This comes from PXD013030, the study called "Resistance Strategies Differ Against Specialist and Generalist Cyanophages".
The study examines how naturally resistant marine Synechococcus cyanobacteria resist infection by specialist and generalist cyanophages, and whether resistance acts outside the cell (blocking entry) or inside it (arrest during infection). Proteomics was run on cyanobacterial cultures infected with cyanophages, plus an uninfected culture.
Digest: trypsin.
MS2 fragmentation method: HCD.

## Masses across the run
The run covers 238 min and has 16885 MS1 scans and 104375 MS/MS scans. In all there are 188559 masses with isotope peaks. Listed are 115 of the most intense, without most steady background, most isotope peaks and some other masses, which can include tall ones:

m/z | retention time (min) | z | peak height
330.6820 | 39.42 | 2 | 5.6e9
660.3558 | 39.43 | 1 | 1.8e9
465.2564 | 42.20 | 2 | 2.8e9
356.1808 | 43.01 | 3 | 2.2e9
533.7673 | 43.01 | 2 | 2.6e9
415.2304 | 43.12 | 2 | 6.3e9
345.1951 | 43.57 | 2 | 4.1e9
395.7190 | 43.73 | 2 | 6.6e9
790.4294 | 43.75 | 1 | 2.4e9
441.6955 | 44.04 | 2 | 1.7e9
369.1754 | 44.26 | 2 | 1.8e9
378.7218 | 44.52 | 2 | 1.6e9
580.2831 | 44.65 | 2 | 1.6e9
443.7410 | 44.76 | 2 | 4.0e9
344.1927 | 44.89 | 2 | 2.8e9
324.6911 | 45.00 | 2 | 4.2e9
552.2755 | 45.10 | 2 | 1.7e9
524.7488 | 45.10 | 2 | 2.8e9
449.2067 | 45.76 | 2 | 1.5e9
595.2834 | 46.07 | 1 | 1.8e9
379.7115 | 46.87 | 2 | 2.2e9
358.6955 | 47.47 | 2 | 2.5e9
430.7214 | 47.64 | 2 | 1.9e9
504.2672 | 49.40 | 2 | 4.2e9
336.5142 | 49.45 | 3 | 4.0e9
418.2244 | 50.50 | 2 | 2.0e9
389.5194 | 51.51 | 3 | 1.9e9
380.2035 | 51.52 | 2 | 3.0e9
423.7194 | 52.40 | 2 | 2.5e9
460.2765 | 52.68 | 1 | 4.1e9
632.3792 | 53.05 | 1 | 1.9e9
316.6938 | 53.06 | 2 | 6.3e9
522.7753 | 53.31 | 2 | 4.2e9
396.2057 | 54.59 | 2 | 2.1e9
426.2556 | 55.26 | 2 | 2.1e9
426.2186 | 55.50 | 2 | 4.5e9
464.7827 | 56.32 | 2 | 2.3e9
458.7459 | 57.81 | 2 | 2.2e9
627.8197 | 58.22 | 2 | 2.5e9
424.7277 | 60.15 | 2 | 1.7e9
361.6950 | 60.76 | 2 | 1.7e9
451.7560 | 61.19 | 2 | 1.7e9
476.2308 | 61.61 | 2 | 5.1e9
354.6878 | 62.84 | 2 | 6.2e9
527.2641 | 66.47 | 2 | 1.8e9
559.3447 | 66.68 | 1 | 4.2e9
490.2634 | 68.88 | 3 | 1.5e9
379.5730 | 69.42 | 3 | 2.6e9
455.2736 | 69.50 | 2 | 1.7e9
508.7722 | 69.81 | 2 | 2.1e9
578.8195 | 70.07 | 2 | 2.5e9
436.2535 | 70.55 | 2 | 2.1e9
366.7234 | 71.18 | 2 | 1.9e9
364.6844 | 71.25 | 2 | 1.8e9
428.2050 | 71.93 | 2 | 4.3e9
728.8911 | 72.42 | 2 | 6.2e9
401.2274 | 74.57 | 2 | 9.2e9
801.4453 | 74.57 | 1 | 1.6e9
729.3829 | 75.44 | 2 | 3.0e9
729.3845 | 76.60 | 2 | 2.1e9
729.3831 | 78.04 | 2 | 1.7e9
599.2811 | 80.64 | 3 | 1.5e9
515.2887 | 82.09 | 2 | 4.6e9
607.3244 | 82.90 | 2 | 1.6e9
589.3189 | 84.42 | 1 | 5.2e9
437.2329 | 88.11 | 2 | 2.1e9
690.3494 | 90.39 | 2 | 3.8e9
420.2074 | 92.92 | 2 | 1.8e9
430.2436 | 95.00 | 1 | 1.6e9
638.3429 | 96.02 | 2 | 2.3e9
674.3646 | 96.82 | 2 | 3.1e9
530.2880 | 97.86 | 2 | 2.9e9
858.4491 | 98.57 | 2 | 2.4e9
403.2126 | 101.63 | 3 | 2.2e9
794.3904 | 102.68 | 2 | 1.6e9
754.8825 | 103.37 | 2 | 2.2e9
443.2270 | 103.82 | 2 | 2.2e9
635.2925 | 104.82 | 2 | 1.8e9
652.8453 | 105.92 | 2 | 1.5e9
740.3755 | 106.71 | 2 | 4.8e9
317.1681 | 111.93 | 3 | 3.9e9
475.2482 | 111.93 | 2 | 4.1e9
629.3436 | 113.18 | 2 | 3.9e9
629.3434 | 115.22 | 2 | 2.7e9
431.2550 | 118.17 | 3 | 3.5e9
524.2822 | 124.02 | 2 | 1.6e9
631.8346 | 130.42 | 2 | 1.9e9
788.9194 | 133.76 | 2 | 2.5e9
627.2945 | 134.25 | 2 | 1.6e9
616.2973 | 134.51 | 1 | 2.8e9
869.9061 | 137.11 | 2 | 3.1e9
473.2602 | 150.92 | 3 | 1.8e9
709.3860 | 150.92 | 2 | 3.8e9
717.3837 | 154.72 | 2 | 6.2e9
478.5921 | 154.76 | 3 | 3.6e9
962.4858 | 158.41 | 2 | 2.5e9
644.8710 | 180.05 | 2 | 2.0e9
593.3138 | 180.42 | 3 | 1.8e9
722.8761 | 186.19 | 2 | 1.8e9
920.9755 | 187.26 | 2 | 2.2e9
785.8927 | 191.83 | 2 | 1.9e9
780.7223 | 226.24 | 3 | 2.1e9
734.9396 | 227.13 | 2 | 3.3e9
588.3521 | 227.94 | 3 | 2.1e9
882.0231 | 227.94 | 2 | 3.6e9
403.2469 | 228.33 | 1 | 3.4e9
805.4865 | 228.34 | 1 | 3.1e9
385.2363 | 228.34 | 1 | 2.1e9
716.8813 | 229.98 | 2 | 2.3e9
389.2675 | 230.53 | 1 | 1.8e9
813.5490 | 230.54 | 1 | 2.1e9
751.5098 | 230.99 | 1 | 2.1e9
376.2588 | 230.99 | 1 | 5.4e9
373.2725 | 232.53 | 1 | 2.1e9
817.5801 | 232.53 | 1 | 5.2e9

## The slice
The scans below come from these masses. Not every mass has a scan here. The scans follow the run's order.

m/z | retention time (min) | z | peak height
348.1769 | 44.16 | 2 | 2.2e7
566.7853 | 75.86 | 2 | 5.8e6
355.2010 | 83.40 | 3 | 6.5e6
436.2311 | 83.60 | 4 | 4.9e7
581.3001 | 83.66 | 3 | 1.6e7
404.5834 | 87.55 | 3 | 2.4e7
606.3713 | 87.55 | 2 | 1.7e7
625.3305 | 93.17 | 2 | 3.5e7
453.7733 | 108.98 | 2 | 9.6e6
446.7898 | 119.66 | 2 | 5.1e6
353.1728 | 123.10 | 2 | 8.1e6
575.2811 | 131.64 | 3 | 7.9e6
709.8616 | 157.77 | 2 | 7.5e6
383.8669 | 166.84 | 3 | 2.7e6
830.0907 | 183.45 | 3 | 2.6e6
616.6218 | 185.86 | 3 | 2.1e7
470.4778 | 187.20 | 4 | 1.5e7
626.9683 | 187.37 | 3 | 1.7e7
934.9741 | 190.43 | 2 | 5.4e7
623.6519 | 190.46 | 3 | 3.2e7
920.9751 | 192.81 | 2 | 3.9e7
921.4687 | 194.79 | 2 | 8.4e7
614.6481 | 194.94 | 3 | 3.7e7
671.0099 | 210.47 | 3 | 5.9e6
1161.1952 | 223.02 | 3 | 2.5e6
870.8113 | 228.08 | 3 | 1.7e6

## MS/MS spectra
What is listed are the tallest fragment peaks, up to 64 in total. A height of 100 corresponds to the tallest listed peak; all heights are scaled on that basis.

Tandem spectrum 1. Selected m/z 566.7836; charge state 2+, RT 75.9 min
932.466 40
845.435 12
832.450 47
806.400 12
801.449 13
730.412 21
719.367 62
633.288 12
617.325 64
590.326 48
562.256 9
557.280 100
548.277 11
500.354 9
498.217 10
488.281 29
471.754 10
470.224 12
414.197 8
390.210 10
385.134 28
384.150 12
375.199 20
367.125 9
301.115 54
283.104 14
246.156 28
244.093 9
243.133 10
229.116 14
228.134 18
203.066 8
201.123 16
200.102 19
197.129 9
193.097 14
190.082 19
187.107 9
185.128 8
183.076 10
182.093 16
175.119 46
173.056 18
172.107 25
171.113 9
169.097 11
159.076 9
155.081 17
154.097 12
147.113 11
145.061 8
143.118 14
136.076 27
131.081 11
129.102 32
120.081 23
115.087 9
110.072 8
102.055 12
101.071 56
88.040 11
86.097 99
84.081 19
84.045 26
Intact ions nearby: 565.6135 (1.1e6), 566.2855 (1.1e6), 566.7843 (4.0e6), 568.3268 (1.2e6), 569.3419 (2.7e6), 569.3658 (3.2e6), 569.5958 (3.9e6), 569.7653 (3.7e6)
Marked peaks: 175.119 = y1 +R | 390.210 = y3 +NT | 590.326 = y5 +SL | 719.367 = y6 +E | 832.450 = y7 +L | 173.056 = b2 +DG | 301.115 = b3 +Q | 414.197 = b4 +L | 471.754 = y8-H2O^2 | 283.104 = b3-H2O | 88.040 = a1 | 145.061 = a2 | 84.045 = Imm-E-H2O | 86.097 = Imm-L/I | 101.071 = Imm-Q | 102.055 = Imm-E
Peptide: DGQLESLNTR
Conf.: 0.95
Looks chimeric with: QASDIEIEAR (2+, m/z 566.28): 200.102 = b2 | 246.156 = y2 | 375.199 = y3 | 488.281 = y4 | 617.325 = y5 | 730.412 = y6 | 845.435 = y7 | 932.466 = y8

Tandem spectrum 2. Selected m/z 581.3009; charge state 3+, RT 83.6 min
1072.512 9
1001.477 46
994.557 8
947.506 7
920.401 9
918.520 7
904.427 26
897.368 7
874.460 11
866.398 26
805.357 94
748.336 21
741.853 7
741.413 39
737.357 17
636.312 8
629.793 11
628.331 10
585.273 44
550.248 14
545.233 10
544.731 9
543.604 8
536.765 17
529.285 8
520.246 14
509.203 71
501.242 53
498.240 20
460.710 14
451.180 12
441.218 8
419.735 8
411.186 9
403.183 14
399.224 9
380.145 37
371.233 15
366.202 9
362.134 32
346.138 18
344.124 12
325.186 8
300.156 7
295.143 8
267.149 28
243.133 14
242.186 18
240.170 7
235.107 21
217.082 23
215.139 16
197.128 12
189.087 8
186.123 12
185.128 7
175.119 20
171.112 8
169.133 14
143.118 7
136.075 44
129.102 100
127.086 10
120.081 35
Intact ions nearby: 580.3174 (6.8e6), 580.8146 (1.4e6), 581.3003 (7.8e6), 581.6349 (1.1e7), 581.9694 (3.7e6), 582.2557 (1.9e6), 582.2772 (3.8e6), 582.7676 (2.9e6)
Marked peaks: 175.119 = y1 +R | 441.218 = y3 +HE | 498.240 = y4 +G | 585.273 = y5 +S | 748.336 = y6 +Y | 805.357 = y7 +G | 403.183 = y7^2 | 904.427 = y8 +V | 1001.477 = y9 +P | 501.242 = y9^2 | 1072.512 = y10 +A | 536.765 = y10^2 | 629.793 = y12^2 +AD | 543.604 = y15^3 +KEL | 242.186 = b2 +LK | 371.233 = b3 +E | 741.413 = b7 | 419.735 = b8^2 +P | 994.557 = b10 +VG | 741.853 = y14-H2O^2 | 169.133 = internal-PV-CO | 185.128 = internal-LA | 197.128 = internal-PV | 215.139 = internal-EL-CO | 243.133 = internal-EL | 300.156 = internal-LAD | 325.186 = internal-APVG | 136.075 = Imm-Y
Peptide: LKELADAPVGYSGHER
Conf.: 0.99

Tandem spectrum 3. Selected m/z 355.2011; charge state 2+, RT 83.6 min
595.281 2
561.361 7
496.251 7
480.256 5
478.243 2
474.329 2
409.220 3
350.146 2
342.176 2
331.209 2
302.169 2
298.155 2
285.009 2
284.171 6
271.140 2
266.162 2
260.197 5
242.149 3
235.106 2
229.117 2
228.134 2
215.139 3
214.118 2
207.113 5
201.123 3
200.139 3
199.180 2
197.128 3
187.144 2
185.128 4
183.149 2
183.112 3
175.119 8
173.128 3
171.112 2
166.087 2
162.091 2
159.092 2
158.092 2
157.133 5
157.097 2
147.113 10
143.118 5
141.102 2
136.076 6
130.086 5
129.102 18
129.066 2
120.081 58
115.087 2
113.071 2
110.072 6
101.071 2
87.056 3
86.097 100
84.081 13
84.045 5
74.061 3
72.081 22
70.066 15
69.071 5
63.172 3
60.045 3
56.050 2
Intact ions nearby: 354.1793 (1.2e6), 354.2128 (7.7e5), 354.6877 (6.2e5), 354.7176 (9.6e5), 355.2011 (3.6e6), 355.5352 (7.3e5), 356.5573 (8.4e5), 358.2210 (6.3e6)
Marked peaks: no assignments
Peptide: unidentified

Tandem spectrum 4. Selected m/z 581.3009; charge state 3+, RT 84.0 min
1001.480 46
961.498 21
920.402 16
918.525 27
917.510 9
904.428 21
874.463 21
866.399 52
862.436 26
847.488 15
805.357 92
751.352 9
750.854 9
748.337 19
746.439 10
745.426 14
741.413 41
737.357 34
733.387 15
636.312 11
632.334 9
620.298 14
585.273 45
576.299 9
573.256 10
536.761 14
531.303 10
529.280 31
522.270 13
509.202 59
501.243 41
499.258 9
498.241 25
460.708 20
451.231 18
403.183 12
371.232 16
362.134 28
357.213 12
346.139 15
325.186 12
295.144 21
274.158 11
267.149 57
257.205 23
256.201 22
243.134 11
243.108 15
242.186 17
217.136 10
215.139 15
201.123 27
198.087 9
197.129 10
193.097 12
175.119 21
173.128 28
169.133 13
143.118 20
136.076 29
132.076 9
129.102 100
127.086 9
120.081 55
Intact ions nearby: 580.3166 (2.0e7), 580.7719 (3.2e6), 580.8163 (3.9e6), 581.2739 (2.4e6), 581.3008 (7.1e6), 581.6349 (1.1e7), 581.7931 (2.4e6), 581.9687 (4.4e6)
Same precursor as scan 2 and at about the same time. Recurring here: scan 2's y5, y6, y7, y7^2, y8, y9, y9^2 and y10^2.
Marked peaks: 175.119 = y1 +R | 498.241 = y4 +GHE | 585.273 = y5 +S | 748.337 = y6 +Y | 805.357 = y7 +G | 403.183 = y7^2 | 904.428 = y8 +V | 1001.480 = y9 +P | 501.243 = y9^2 | 536.761 = y10^2 +A | 750.854 = y14^2 | 242.186 = b2 +LK | 371.232 = b3 +E | 741.413 = b7 | 325.186 = internal-APVG | 136.076 = Imm-Y | 751.352 = y14^2 isotope
Peptide: LKELADAPVGYSGHER
Conf.: 0.99

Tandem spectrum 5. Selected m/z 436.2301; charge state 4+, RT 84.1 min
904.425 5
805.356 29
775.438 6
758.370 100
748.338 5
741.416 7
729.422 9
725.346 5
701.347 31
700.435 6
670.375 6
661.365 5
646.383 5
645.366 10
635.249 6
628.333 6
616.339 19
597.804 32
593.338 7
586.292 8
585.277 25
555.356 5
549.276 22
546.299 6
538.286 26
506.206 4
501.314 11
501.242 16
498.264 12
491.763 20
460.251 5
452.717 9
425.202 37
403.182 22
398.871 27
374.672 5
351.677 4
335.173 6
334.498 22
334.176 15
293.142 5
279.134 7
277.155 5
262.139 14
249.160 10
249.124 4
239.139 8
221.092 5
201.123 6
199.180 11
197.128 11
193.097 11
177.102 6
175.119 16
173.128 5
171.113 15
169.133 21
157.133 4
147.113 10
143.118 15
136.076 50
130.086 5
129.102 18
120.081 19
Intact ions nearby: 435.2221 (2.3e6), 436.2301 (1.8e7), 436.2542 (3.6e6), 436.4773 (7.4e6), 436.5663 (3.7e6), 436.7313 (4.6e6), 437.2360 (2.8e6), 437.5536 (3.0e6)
The same neutral mass as scan 2, in a different charge state and at about the same time. The peaks in common include scan 2's b7, y1, y5, y6, y7, y7^2, y8 and y9^2.
Marked peaks: 175.119 = y1 +R | 585.277 = y5 | 293.142 = y5^2 | 748.338 = y6 +Y | 374.672 = y6^2 | 805.356 = y7 +G | 403.182 = y7^2 | 904.425 = y8 +V | 452.717 = y8^2 | 501.242 = y9^2 +P | 334.498 = y9^3 | 555.356 = b5 | 670.375 = b6 +D | 741.416 = b7 +A | 136.076 = Imm-Y
Peptide: LKELADAPVGYSGHER
Conf.: 0.90

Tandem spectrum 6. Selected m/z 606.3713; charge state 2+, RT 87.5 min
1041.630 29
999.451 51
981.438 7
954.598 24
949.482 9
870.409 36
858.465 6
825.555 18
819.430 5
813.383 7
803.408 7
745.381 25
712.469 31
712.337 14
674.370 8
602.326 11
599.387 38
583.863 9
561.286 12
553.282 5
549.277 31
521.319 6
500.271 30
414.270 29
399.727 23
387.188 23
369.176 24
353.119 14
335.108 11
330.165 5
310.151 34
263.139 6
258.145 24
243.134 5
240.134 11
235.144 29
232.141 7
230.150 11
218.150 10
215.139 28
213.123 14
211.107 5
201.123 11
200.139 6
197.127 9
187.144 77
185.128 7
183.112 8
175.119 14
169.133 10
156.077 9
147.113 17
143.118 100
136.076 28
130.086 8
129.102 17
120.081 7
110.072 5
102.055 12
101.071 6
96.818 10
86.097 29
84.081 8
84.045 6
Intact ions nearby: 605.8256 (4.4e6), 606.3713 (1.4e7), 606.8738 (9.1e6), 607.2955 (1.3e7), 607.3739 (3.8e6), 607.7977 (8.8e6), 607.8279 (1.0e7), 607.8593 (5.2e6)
Marked peaks: 147.113 = y1 +K | 218.150 = y2 +A | 414.270 = y4 +PV | 599.387 = y6 +GK | 712.469 = y7 +L | 825.555 = y8 +L | 954.598 = y9 +E | 1041.630 = y10 +S | 521.319 = y10^2 | 258.145 = b2 +(+57.02)-LS | 387.188 = b3 +E | 500.271 = b4 +L | 129.102 = y1-H2O | 130.086 = y1-NH3 | 200.139 = y2-H2O | 201.123 = y2-NH3 | 240.134 = b2-H2O | 369.176 = b3-H2O | 143.118 = a1 | 230.150 = a2 | 169.133 = internal-PV-CO | 197.127 = internal-PV | 215.139 = internal-EL-CO | 243.134 = internal-EL | 330.165 = internal-SEL | 84.045 = Imm-E-H2O | 84.081 = Imm-K-NH3 | 86.097 = Imm-L/I | 102.055 = Imm-E
Peptide: (+57.02)-LSELLGKPVAK
Conf.: 0.85
Not ruled out: anything else (prob. 0.15)

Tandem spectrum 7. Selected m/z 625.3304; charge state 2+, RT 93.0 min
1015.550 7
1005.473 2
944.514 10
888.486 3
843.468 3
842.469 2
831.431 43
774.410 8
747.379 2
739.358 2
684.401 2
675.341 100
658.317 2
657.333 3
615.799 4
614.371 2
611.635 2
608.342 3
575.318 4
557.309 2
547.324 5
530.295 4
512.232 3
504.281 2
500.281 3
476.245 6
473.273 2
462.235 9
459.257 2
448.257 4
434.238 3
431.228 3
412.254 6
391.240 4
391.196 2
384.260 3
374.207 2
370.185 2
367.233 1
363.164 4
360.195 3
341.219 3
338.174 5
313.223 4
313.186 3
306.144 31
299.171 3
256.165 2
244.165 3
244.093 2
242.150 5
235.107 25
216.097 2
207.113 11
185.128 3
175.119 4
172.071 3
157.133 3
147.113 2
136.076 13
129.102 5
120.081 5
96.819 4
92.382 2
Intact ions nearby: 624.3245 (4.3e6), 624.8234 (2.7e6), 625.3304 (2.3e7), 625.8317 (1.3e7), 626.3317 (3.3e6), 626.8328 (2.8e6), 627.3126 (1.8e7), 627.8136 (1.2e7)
Marked peaks: 175.119 = y1 +R | 675.341 = y7 | 338.174 = y7^2 | 774.410 = y8 +V | 831.431 = y9 +G | 944.514 = y10 +L | 1015.550 = y11 +A | 235.107 = b2 +YA | 306.144 = b3 +A | 476.245 = b5 +LG | 575.318 = b6 +V | 657.333 = y7-H2O | 658.317 = y7-NH3 | 557.309 = b6-H2O | 207.113 = a2 | 448.257 = a5 | 547.324 = a6 | 157.133 = internal-AL-CO | 185.128 = internal-AL | 216.097 = internal-GSA | 242.150 = internal-ALG | 256.165 = internal-AAL | 313.186 = internal-AALG | 341.219 = internal-ALGV | 367.233 = internal-LGVP | 136.076 = Imm-Y
Peptide: YAALGVPTGSASR
Conf.: 0.99

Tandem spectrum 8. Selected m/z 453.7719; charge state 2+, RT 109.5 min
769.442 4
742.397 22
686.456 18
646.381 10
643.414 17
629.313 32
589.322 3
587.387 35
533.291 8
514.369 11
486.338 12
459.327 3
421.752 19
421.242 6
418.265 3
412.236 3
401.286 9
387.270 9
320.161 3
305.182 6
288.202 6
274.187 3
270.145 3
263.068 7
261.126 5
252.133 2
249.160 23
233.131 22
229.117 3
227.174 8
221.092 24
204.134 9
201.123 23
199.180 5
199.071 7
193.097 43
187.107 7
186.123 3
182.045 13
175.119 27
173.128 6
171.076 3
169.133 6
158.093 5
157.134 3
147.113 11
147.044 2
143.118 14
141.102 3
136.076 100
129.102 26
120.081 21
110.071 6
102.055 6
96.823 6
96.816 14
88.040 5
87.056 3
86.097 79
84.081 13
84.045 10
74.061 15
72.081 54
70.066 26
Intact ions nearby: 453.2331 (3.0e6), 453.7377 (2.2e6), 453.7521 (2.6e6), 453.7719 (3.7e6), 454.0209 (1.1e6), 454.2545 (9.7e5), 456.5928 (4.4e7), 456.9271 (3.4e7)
Marked peaks: 175.119 = y1 +R | 274.187 = y2 +V | 387.270 = y3 +L | 486.338 = y4 +V | 587.387 = y5 +T | 686.456 = y6 +V | 221.092 = b2 +GY | 320.161 = b3 +V | 158.093 = y1-NH3 | 193.097 = a2 | 173.128 = internal-VT-CO | 201.123 = internal-VT | 72.081 = Imm-V | 74.061 = Imm-T | 86.097 = Imm-L/I | 136.076 = Imm-Y
Peptide: GYVTVLVR
Conf.: 0.99

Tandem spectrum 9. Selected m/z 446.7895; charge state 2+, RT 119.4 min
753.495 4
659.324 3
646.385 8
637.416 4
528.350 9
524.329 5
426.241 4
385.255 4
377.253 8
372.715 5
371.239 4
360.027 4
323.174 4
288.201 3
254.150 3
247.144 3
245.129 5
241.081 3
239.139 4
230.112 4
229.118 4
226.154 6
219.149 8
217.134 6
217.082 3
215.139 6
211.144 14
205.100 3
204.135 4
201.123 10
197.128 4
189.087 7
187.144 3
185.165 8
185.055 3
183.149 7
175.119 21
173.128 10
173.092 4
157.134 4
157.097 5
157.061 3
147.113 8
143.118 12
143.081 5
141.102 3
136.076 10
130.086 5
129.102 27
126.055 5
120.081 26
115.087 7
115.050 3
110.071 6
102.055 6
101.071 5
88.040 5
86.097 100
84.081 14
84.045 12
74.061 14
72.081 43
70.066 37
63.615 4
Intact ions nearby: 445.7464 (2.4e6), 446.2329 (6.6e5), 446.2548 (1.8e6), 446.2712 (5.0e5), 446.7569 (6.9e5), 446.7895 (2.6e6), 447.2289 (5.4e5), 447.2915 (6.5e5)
Marked peaks: 175.119 = y1 +R | 385.255 = y3 +LP | 377.253 = y6^2 +VIR | 239.139 = b2 +(+42.01)-PV | 524.329 = y4-NH3 | 637.416 = y5-NH3 | 211.144 = a2 | 70.066 = Imm-P | 72.081 = Imm-V | 86.097 = Imm-L/I
Peptide: (+42.01)-PVIRLPR
Conf.: 0.90

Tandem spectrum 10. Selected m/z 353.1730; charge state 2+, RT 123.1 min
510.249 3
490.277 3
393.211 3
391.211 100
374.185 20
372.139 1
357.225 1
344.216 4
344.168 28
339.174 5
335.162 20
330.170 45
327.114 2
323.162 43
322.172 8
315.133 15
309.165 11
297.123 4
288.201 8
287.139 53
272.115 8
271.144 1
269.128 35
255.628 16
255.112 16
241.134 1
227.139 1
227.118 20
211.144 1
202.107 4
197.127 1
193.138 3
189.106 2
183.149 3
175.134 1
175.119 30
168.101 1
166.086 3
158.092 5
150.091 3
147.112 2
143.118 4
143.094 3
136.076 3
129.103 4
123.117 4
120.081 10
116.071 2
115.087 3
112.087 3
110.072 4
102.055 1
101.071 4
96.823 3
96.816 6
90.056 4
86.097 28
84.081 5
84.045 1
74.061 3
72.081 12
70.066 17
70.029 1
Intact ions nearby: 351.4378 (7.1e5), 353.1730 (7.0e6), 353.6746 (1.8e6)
Marked peaks: no assignments
Peptide: no reliable match

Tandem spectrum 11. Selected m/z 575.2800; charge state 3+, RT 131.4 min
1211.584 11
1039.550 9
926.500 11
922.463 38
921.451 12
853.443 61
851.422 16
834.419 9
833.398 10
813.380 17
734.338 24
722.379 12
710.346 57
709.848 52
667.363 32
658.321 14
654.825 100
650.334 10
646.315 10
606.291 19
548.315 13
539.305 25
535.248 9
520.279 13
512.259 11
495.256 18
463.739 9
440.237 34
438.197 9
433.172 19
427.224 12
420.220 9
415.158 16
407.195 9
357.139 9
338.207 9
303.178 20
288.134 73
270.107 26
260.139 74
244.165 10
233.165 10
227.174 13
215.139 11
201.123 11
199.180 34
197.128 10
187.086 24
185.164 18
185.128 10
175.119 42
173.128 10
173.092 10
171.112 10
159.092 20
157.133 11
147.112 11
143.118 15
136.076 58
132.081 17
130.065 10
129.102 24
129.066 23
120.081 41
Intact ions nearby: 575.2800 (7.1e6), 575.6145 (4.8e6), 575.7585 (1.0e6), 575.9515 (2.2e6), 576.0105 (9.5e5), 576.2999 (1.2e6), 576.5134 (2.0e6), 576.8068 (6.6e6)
Marked peaks: 175.119 = y1 +R | 303.178 = y2 +Q | 440.237 = y3 +H | 539.305 = y4 +V | 667.363 = y5 +Q | 853.443 = y6 +W | 427.224 = y6^2 | 1039.550 = y8 +SV | 520.279 = y8^2 | 1211.584 = y10 +GD | 654.825 = y11^2 +P | 288.134 = b2 +TW | 650.334 = y5-NH3 | 646.315 = y11-NH3^2 | 709.848 = y12-H2O^2 | 710.346 = y12-NH3^2 | 260.139 = a2 | 270.107 = internal-PGD | 357.139 = internal-PGDS | 159.092 = Imm-W
Peptide: TWQPGDSVWQVHQR
Conf.: 0.99

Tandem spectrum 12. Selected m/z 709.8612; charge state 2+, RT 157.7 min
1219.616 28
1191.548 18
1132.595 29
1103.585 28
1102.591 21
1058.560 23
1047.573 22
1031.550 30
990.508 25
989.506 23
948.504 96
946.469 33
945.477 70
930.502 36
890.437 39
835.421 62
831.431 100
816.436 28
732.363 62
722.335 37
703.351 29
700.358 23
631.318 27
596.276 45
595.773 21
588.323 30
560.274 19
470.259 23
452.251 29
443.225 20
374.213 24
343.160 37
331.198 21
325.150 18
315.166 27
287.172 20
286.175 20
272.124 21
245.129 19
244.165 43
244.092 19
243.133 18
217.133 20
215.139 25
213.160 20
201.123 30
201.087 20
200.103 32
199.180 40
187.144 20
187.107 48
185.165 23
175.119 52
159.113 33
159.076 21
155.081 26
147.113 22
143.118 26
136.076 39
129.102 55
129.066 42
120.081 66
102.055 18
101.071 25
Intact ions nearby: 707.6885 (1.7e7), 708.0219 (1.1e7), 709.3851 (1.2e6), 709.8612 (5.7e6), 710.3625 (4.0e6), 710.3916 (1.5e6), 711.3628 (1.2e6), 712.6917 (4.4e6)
Marked peaks: 147.113 = y1 +K | 244.165 = y2 +P | 331.198 = y3 +S | 722.335 = y6 +DEF | 835.421 = y7 +L | 948.504 = y8 +L | 1047.573 = y9 +V | 1219.616 = y11 +N(+0.98)G | 129.066 = b2 +AG | 200.103 = b3 +A | 129.102 = y1-H2O | 101.071 = a2 | 244.092 = internal-GAN(+0.98) | 272.124 = internal-N(+0.98)GV | 343.160 = internal-AN(+0.98)GV | 102.055 = Imm-E | 120.081 = Imm-F
Peptide: AGAN(+0.98)GVLLDEFSPK
Conf.: 0.98

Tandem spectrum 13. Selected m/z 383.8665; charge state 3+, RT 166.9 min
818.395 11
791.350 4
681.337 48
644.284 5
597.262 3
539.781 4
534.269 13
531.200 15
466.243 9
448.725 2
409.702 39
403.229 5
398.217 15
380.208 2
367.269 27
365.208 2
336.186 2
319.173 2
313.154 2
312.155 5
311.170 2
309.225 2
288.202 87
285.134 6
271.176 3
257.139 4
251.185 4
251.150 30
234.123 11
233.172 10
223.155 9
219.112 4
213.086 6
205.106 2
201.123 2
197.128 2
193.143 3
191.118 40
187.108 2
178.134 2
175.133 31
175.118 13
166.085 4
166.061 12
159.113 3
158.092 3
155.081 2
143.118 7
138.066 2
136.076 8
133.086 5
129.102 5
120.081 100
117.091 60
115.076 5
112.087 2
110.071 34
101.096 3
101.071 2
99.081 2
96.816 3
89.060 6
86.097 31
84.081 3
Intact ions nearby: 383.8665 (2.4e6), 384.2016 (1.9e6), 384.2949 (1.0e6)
Marked peaks: 175.118 = y1 +R | 288.202 = y2 +L | 403.229 = y3 +D | 534.269 = y4 +M | 681.337 = y5 +F | 818.395 = y6 +H | 409.702 = y6^2 | 466.243 = y7^2 +L | 539.781 = y8^2 +F | 219.112 = b2 +AF | 158.092 = y1-NH3 | 271.176 = y2-NH3 | 191.118 = a2 | 223.155 = internal-LH-CO | 251.150 = internal-LH | 257.139 = internal-HF-CO | 285.134 = internal-HF | 398.217 = internal-FLH | 531.200 = internal-HFMD | 86.097 = Imm-L/I | 110.071 = Imm-H | 112.087 = Imm-R-NH3 | 120.081 = Imm-F
Peptide: AFLHFMDLR
Conf.: 0.99

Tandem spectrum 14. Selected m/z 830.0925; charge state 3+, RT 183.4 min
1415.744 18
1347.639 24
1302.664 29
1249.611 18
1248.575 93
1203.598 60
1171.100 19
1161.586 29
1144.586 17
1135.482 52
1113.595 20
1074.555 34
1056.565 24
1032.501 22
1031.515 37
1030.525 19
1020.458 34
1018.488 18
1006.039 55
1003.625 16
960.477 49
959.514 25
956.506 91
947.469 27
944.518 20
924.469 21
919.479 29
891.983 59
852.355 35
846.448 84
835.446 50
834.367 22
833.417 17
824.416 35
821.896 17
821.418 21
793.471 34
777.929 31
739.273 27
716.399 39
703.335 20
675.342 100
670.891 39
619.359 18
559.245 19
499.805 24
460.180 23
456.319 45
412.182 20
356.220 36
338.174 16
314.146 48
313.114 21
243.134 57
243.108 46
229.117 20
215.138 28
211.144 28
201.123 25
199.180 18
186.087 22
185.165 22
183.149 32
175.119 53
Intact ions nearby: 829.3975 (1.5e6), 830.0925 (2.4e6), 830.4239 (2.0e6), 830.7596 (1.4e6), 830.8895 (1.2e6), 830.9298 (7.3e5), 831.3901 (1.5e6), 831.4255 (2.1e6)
Marked peaks: 499.805 = y9^2 | 777.929 = y14^2 | 835.446 = y15^2 +D | 891.983 = y16^2 +I | 956.506 = y17^2 +E | 1006.039 = y18^2 +V | 1056.565 = y19^2 +T | 1113.595 = y21^2 +GG | 1171.100 = y22^2 +N(+0.98) | 460.180 = b5-H2O | 824.416 = p-NH3^3
Peptide: FN(+0.98)GGTVEIDVDLNDVRPVGETLK
Conf.: 0.90

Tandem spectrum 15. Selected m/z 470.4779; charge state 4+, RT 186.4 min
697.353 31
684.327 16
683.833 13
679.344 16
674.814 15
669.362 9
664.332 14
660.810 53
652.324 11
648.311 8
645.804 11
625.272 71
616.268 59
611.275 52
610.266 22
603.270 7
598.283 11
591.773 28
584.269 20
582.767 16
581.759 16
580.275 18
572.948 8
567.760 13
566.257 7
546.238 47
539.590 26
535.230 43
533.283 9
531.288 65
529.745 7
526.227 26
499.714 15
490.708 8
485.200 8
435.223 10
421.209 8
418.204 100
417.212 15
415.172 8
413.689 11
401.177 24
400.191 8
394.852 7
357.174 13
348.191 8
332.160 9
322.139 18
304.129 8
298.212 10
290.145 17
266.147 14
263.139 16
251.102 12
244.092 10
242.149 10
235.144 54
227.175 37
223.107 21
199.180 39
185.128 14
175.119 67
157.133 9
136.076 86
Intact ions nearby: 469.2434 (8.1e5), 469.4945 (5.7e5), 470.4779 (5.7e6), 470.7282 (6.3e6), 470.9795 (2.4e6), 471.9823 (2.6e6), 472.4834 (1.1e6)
Marked peaks: 175.119 = y1 +R | 290.145 = y2 +D | 418.204 = y3 +Q | 531.288 = y4 +L | 266.147 = y4^2 | 499.714 = y9^2 | 535.230 = y10^2 +A | 591.773 = y11^2 +L | 648.311 = y12^2 +L | 683.833 = y13^2 +A | 263.139 = b2 +YV | 584.269 = b5 +SYA | 697.353 = b6 +L | 400.191 = y3-H2O | 401.177 = y3-NH3 | 490.708 = y9-H2O^2 | 526.227 = y10-H2O^2 | 582.767 = y11-H2O^2 | 332.160 = b3-H2O | 566.257 = b5-H2O | 679.344 = b6-H2O | 235.144 = a2 | 669.362 = a6 | 157.133 = internal-AL-CO | 185.128 = internal-AL | 199.180 = internal-LL-CO | 223.107 = internal-SY-CO | 227.175 = internal-LL | 242.149 = internal-LQ | 244.092 = internal-QD | 251.102 = internal-SY | 298.212 = internal-ALL | 304.129 = internal-SYA-H2O | 322.139 = internal-SYA | 348.191 = internal-YAL | 357.174 = internal-LQD | 421.209 = internal-VSYA | 435.223 = internal-SYAL | 136.076 = Imm-Y
Peptide: YVSYALLAGDASVLQDR and a calcium ion in place of two protons (+37.947 Da), position not fixed by the fragments
Conf.: 0.90

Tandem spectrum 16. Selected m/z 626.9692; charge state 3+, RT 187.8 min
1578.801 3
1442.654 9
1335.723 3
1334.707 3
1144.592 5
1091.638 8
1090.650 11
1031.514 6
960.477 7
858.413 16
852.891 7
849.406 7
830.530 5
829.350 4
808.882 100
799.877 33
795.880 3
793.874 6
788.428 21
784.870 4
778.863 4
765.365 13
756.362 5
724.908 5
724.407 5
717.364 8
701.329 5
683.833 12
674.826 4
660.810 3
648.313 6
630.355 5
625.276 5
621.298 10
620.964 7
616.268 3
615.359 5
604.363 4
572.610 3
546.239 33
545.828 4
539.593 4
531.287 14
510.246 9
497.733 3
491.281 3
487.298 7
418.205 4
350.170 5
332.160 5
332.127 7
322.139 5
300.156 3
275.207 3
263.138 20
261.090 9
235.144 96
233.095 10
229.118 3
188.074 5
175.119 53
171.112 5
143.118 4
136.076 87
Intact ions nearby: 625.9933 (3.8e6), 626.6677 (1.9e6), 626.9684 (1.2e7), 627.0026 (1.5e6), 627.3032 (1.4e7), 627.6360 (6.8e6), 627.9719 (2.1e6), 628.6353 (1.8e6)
Marked peaks: no assignments
Peptide: none found

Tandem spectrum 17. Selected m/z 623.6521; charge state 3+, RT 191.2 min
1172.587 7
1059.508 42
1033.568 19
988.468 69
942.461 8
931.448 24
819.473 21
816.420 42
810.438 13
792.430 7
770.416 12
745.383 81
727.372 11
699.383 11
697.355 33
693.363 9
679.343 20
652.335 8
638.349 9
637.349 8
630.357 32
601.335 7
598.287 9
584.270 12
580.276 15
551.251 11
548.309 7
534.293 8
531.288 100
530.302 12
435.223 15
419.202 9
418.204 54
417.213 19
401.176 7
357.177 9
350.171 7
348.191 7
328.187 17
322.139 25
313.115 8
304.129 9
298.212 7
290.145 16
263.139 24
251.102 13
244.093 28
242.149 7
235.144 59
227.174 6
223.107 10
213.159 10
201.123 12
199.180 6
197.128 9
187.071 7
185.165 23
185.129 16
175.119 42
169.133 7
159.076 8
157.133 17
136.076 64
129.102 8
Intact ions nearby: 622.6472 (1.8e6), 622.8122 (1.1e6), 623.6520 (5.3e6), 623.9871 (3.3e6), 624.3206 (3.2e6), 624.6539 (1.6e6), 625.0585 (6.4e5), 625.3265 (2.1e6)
Against scan 15, the neutral mass is about 9.95 Da lighter. Recurring here: that scan's b2, b5, b6, y1, y2, y3 and y4.
Marked peaks: 175.119 = y1 +R | 290.145 = y2 +D | 418.204 = y3 +Q | 531.288 = y4 +L | 630.357 = y5 +V | 745.383 = y6 +S(+27.99) | 816.420 = y7 +A | 931.448 = y8 +D | 988.468 = y9 +G | 1059.508 = y10 +A | 1172.587 = y11 +L | 263.139 = b2 +YV | 350.171 = b3 +S | 584.270 = b5 +YA | 697.355 = b6 +L | 810.438 = b7 +L | 401.176 = y3-NH3 | 727.372 = y6-H2O | 679.343 = b6-H2O | 792.430 = b7-H2O | 235.144 = a2 | 157.133 = internal-AL-CO | 159.076 = internal-DA-CO | 185.129 = internal-AL | 185.165 = internal-VL-CO | 187.071 = internal-DA | 199.180 = internal-LL-CO | 213.159 = internal-VL | 223.107 = internal-SY-CO | 227.174 = internal-LL | 242.149 = internal-LQ | 244.093 = internal-QD | 251.102 = internal-SY | 298.212 = internal-ALL | 304.129 = internal-SYA-H2O | 322.139 = internal-SYA | 328.187 = internal-S(+27.99)VL | 348.191 = internal-YAL | 357.177 = internal-LQD | 435.223 = internal-SYAL | 136.076 = Imm-Y
Peptide: YVSYALLAGDAS(+27.99)VLQDR
Conf.: 0.90

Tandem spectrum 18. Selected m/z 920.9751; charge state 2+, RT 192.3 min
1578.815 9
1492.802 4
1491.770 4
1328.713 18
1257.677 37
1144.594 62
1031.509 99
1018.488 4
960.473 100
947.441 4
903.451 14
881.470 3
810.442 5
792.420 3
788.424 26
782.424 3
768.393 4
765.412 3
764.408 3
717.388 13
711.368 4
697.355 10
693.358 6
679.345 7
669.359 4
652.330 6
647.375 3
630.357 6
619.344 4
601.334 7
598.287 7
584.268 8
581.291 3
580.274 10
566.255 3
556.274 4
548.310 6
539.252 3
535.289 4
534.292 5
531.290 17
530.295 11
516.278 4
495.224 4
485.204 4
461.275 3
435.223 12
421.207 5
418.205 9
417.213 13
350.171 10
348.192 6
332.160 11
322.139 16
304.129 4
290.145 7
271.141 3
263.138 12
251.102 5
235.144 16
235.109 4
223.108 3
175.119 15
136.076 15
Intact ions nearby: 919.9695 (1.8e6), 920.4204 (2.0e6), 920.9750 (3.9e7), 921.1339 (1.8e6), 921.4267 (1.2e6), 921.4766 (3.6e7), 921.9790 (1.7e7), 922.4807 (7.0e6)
Relative to scan 17, this peptide measures about 28.00 Da lighter. Shared peaks include that scan's b5, b6, b7, y1, y2, y3, y4 and y5. Shifted by that mass: scan 17's y6 to 717.388, y7 to 788.424, y8 to 903.451, y9 to 960.473, y10 to 1031.509.
Marked peaks: 175.119 = y1 +R | 290.145 = y2 +D | 418.205 = y3 +Q | 531.290 = y4 +L | 630.357 = y5 +V | 717.388 = y6 +S | 788.424 = y7 +A | 903.451 = y8 +D | 960.473 = y9 +G | 1031.509 = y10 +A | 1144.594 = y11 +L | 1257.677 = y12 +L | 1328.713 = y13 +A | 1491.770 = y14 +Y | 1578.815 = y15 +S | 263.138 = b2 +YV | 350.171 = b3 +S | 584.268 = b5 +YA | 697.355 = b6 +L | 810.442 = b7 +L | 881.470 = b8 +A | 332.160 = b3-H2O | 495.224 = b4-H2O | 566.255 = b5-H2O | 679.345 = b6-H2O | 235.144 = a2 | 556.274 = a5 | 669.359 = a6 | 223.108 = internal-SY-CO | 235.109 = internal-YA | 251.102 = internal-SY | 304.129 = internal-SYA-H2O | 322.139 = internal-SYA | 348.192 = internal-YAL | 421.207 = internal-VSYA | 435.223 = internal-SYAL | 461.275 = internal-YALL | 136.076 = Imm-Y
Peptide: YVSYALLAGDASVLQDR
Conf.: 0.99

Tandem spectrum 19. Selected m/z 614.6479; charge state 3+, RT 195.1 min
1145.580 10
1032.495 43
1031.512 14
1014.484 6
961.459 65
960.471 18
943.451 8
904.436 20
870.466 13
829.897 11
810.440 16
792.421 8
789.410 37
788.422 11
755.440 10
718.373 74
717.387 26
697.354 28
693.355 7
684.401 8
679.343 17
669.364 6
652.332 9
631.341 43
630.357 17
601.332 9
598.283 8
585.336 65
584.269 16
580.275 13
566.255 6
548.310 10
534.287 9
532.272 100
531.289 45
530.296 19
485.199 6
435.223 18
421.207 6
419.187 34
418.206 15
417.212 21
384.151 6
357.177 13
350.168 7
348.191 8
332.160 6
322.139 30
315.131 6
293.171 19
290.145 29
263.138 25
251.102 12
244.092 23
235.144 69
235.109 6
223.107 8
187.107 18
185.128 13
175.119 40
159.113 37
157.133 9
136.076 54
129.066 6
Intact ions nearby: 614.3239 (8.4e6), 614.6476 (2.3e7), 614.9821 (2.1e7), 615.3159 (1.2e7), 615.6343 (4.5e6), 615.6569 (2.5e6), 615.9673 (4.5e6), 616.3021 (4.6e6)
Against scan 18, the neutral mass is about 0.99 Da heavier. Shared peaks include scan 18's b2, b3, b5, b6, b7, y1 and y2. Shifted by that mass: scan 18's y3 to 419.187, y4 to 532.272, y5 to 631.341, y6 to 718.373, y7 to 789.410.
Marked peaks: 175.119 = y1 +R | 290.145 = y2 +D | 419.187 = y3 +Q(+0.98) | 532.272 = y4 +L | 631.341 = y5 +V | 718.373 = y6 +S | 789.410 = y7 +A | 904.436 = y8 +D | 961.459 = y9 +G | 1032.495 = y10 +A | 1145.580 = y11 +L | 263.138 = b2 +YV | 350.168 = b3 +S | 584.269 = b5 +YA | 697.354 = b6 +L | 810.440 = b7 +L | 943.451 = y9-H2O | 1014.484 = y10-H2O | 332.160 = b3-H2O | 566.255 = b5-H2O | 679.343 = b6-H2O | 792.421 = b7-H2O | 235.144 = a2 | 669.364 = a6 | 129.066 = internal-AG | 157.133 = internal-AL-CO | 159.113 = internal-VS-CO | 185.128 = internal-AL | 187.107 = internal-VS | 223.107 = internal-SY-CO | 235.109 = internal-YA | 244.092 = internal-AGD | 251.102 = internal-SY | 315.131 = internal-AGDA | 322.139 = internal-SYA | 348.191 = internal-YAL | 357.177 = internal-LAGD | 421.207 = internal-VSYA | 435.223 = internal-SYAL | 136.076 = Imm-Y
Peptide: YVSYALLAGDASVLQ(+0.98)DR
Conf.: 0.95

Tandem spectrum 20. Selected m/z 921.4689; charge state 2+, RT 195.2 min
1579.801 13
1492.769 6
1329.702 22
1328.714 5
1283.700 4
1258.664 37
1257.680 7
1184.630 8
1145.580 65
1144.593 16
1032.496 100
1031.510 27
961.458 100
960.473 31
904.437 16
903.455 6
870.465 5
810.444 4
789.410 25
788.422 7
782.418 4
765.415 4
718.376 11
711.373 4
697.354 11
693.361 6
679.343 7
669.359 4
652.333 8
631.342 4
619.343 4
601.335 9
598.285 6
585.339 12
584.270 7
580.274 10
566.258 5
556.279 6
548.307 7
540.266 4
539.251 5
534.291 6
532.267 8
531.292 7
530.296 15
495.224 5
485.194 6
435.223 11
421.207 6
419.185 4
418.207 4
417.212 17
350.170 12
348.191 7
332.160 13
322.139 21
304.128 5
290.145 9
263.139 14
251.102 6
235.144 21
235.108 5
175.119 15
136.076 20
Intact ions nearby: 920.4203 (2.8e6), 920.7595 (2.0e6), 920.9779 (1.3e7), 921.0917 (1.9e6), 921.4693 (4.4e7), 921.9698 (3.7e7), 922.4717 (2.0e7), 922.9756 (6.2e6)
Same neutral mass as scan 19, in a different charge state and at about the same time. The peaks in common include that scan's y4, y5, y6, y7, y8, y9, y10 and y11.
Marked peaks: 175.119 = y1 +R | 290.145 = y2 +D | 419.185 = y3 +Q(+0.98) | 532.267 = y4 +L | 631.342 = y5 +V | 718.376 = y6 +S | 789.410 = y7 +A | 904.437 = y8 +D | 961.458 = y9 +G | 1032.496 = y10 +A | 1145.580 = y11 +L | 1258.664 = y12 +L | 1329.702 = y13 +A | 1492.769 = y14 +Y | 1579.801 = y15 +S | 263.139 = b2 +YV | 350.170 = b3 +S | 584.270 = b5 +YA | 697.354 = b6 +L | 810.444 = b7 +L | 332.160 = b3-H2O | 495.224 = b4-H2O | 566.258 = b5-H2O | 679.343 = b6-H2O | 235.144 = a2 | 556.279 = a5 | 669.359 = a6 | 235.108 = internal-YA | 251.102 = internal-SY | 304.128 = internal-SYA-H2O | 322.139 = internal-SYA | 348.191 = internal-YAL | 421.207 = internal-VSYA | 435.223 = internal-SYAL | 136.076 = Imm-Y
Peptide: YVSYALLAGDASVLQ(+0.98)DR
Conf.: 0.95

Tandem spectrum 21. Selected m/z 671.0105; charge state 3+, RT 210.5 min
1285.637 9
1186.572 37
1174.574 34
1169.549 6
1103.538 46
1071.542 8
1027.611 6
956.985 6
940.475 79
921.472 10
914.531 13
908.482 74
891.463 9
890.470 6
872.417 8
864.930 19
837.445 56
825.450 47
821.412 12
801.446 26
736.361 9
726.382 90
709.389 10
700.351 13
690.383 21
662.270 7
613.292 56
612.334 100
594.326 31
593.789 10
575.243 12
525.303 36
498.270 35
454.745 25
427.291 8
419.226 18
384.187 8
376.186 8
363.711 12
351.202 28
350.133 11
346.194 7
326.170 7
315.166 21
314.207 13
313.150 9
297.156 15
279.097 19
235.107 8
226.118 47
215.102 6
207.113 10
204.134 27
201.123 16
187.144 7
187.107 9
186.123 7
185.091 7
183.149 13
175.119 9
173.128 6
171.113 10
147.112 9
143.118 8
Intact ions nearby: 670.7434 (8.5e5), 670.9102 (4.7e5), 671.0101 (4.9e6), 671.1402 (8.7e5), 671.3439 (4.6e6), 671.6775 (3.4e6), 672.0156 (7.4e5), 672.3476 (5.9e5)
Marked peaks: 147.112 = y1 +K | 204.134 = y2 +G | 351.202 = y3 +F | 498.270 = y4 +F | 613.292 = y5 +D | 726.382 = y6 +L | 825.450 = y7 +V | 940.475 = y8 +D | 1103.538 = y9 +Y | 1174.574 = y10 +A | 700.351 = y12^2 +PQ | 186.123 = b2 +KG | 315.166 = b3 +E | 525.303 = b5 +PI | 612.334 = b6 +S | 709.389 = b7 +P | 837.445 = b8 +Q | 419.226 = b8^2 | 908.482 = b9 +A | 454.745 = b9^2 | 1071.542 = b10 +Y | 1186.572 = b11 +D | 593.789 = b11^2 | 1285.637 = b12 +V | 187.107 = y2-NH3 | 297.156 = b3-H2O | 594.326 = b6-H2O | 346.194 = b7-H2O^2 | 890.470 = b9-H2O | 891.463 = b9-NH3 | 1169.549 = b11-NH3 | 173.128 = internal-IS-CO | 185.091 = internal-SP | 201.123 = internal-IS | 207.113 = internal-AY-CO | 215.102 = internal-DV | 226.118 = internal-PQ | 235.107 = internal-AY | 279.097 = internal-YD | 313.150 = internal-SPQ | 350.133 = internal-AYD | 376.186 = internal-LDF | 384.187 = internal-SPQA | 575.243 = internal-PQAYD
Peptide: KGEPISPQAYDVLDFFGK
Conf.: 0.99

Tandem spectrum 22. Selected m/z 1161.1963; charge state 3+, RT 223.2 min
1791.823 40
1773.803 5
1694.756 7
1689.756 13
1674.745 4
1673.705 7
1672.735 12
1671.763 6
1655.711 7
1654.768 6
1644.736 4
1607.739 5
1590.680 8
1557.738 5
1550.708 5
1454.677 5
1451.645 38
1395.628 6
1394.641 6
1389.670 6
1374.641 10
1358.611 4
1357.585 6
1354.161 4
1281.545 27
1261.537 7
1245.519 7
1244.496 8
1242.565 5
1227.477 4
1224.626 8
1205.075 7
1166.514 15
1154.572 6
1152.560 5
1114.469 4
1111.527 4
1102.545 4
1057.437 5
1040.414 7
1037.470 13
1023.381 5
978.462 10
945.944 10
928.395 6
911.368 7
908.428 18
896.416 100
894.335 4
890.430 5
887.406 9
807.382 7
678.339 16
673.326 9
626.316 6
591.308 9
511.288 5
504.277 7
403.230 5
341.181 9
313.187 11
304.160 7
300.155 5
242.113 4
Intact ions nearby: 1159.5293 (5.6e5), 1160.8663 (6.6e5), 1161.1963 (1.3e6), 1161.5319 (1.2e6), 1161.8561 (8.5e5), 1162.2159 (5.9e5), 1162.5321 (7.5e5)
Marked peaks: 304.160 = y2 +ER | 403.230 = y3 +V | 504.277 = y4 +T | 591.308 = y5 +S | 678.339 = y6 +S | 807.382 = y7 +E | 908.428 = y8 +T | 1037.470 = y9 +E | 1166.514 = y10 +E | 1281.545 = y11 +D | 1394.641 = y12 +L | 1451.645 = y13 +G | 1550.708 = y14 +V | 1607.739 = y15 +G | 1694.756 = y16 +S | 1791.823 = y17 +P | 896.416 = y17^2 | 945.944 = y18^2 +V | 928.395 = b8 | 1057.437 = b9 +E | 1114.469 = b10 +G | 1261.537 = b11 +F | 1590.680 = b14 +ITD | 1689.756 = b15 +V | 890.430 = y8-H2O | 1773.803 = y17-H2O | 887.406 = y17-H2O^2 | 911.368 = b8-NH3 | 1040.414 = b9-NH3 | 1244.496 = b11-NH3 | 1357.585 = b12-NH3 | 1671.763 = b15-H2O | 1672.735 = b15-NH3 | 242.113 = internal-PSG | 300.155 = internal-LEG | 341.181 = internal-VPSG | 511.288 = internal-PSGVGL
Peptide: GNDNWNNLEGFITDVPSGVGLDEETESSTVER with an M+1 precursor
Conf.: 0.99

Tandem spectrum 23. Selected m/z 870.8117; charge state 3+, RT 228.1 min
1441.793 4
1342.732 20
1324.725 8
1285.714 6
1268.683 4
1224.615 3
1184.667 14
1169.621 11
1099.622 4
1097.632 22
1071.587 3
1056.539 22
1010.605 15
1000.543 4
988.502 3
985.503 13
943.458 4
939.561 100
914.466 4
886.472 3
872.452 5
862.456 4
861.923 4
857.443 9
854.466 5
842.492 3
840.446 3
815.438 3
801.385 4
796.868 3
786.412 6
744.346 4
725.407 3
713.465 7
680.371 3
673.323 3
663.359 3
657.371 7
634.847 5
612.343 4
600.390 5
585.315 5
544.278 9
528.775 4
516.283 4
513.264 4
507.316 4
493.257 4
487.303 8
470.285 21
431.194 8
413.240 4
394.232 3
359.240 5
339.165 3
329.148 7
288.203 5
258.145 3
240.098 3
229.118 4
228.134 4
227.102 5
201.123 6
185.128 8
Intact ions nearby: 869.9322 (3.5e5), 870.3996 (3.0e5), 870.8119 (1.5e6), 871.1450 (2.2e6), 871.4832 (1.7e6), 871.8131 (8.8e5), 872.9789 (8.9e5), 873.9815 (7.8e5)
Marked peaks: 288.203 = y2 +LR | 359.240 = y3 +A | 487.303 = y4 +Q | 600.390 = y5 +L | 713.465 = y6 +L | 939.561 = y8 +PE | 470.285 = y8^2 | 1010.605 = y9 +A | 1097.632 = y10 +S | 1184.667 = y11 +S | 1285.714 = y12 +T | 1342.732 = y13 +G | 1441.793 = y14 +V | 185.128 = b2 +LA | 431.194 = b4 +MD | 544.278 = b5 +L | 657.371 = b6 +L | 786.412 = b7 +E | 857.443 = b8 +A | 914.466 = b9 +G | 985.503 = b10 +A | 1056.539 = b11 +A | 1169.621 = b12 +L | 1268.683 = b13 +V | 413.240 = y7-NH3^2 | 634.847 = y12-NH3^2 | 1324.725 = y13-H2O | 663.359 = y13-NH3^2 | 516.283 = a5 | 886.472 = a9 | 201.123 = internal-DL-CO | 227.102 = internal-PE | 229.118 = internal-DL | 258.145 = internal-VGT | 329.148 = internal-EAGA
Peptide: LAMDLLEAGAALVGTSSAPELLQALR
Conf.: 0.99

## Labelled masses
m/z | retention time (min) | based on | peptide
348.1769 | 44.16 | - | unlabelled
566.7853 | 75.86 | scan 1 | DGQLESLNTR
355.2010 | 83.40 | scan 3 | unlabelled
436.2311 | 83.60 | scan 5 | LKELADAPVGYSGHER
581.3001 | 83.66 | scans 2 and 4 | LKELADAPVGYSGHER
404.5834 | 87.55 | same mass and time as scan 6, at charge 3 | (+57.02)-LSELLGKPVAK
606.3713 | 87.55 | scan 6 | (+57.02)-LSELLGKPVAK
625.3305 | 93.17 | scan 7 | YAALGVPTGSASR
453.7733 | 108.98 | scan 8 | GYVTVLVR
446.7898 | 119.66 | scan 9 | (+42.01)-PVIRLPR
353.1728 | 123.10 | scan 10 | unlabelled
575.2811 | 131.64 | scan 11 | TWQPGDSVWQVHQR
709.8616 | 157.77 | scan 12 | AGAN(+0.98)GVLLDEFSPK
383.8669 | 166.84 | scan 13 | AFLHFMDLR
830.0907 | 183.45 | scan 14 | FN(+0.98)GGTVEIDVDLNDVRPVGETLK
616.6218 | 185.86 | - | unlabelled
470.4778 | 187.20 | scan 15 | YVSYALLAGDASVLQDR + a calcium ion in place of two protons (+37.947 Da) (site open)
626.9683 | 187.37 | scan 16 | unlabelled
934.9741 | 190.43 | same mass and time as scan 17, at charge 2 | YVSYALLAGDAS(+27.99)VLQDR
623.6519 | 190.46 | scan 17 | YVSYALLAGDAS(+27.99)VLQDR
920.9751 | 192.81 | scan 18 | YVSYALLAGDASVLQDR
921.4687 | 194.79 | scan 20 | YVSYALLAGDASVLQ(+0.98)DR
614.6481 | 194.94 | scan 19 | YVSYALLAGDASVLQ(+0.98)DR
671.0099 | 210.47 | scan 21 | KGEPISPQAYDVLDFFGK
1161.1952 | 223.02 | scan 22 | GNDNWNNLEGFITDVPSGVGLDEETESSTVER with an M+1 precursor
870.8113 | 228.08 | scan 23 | LAMDLLEAGAALVGTSSAPELLQALR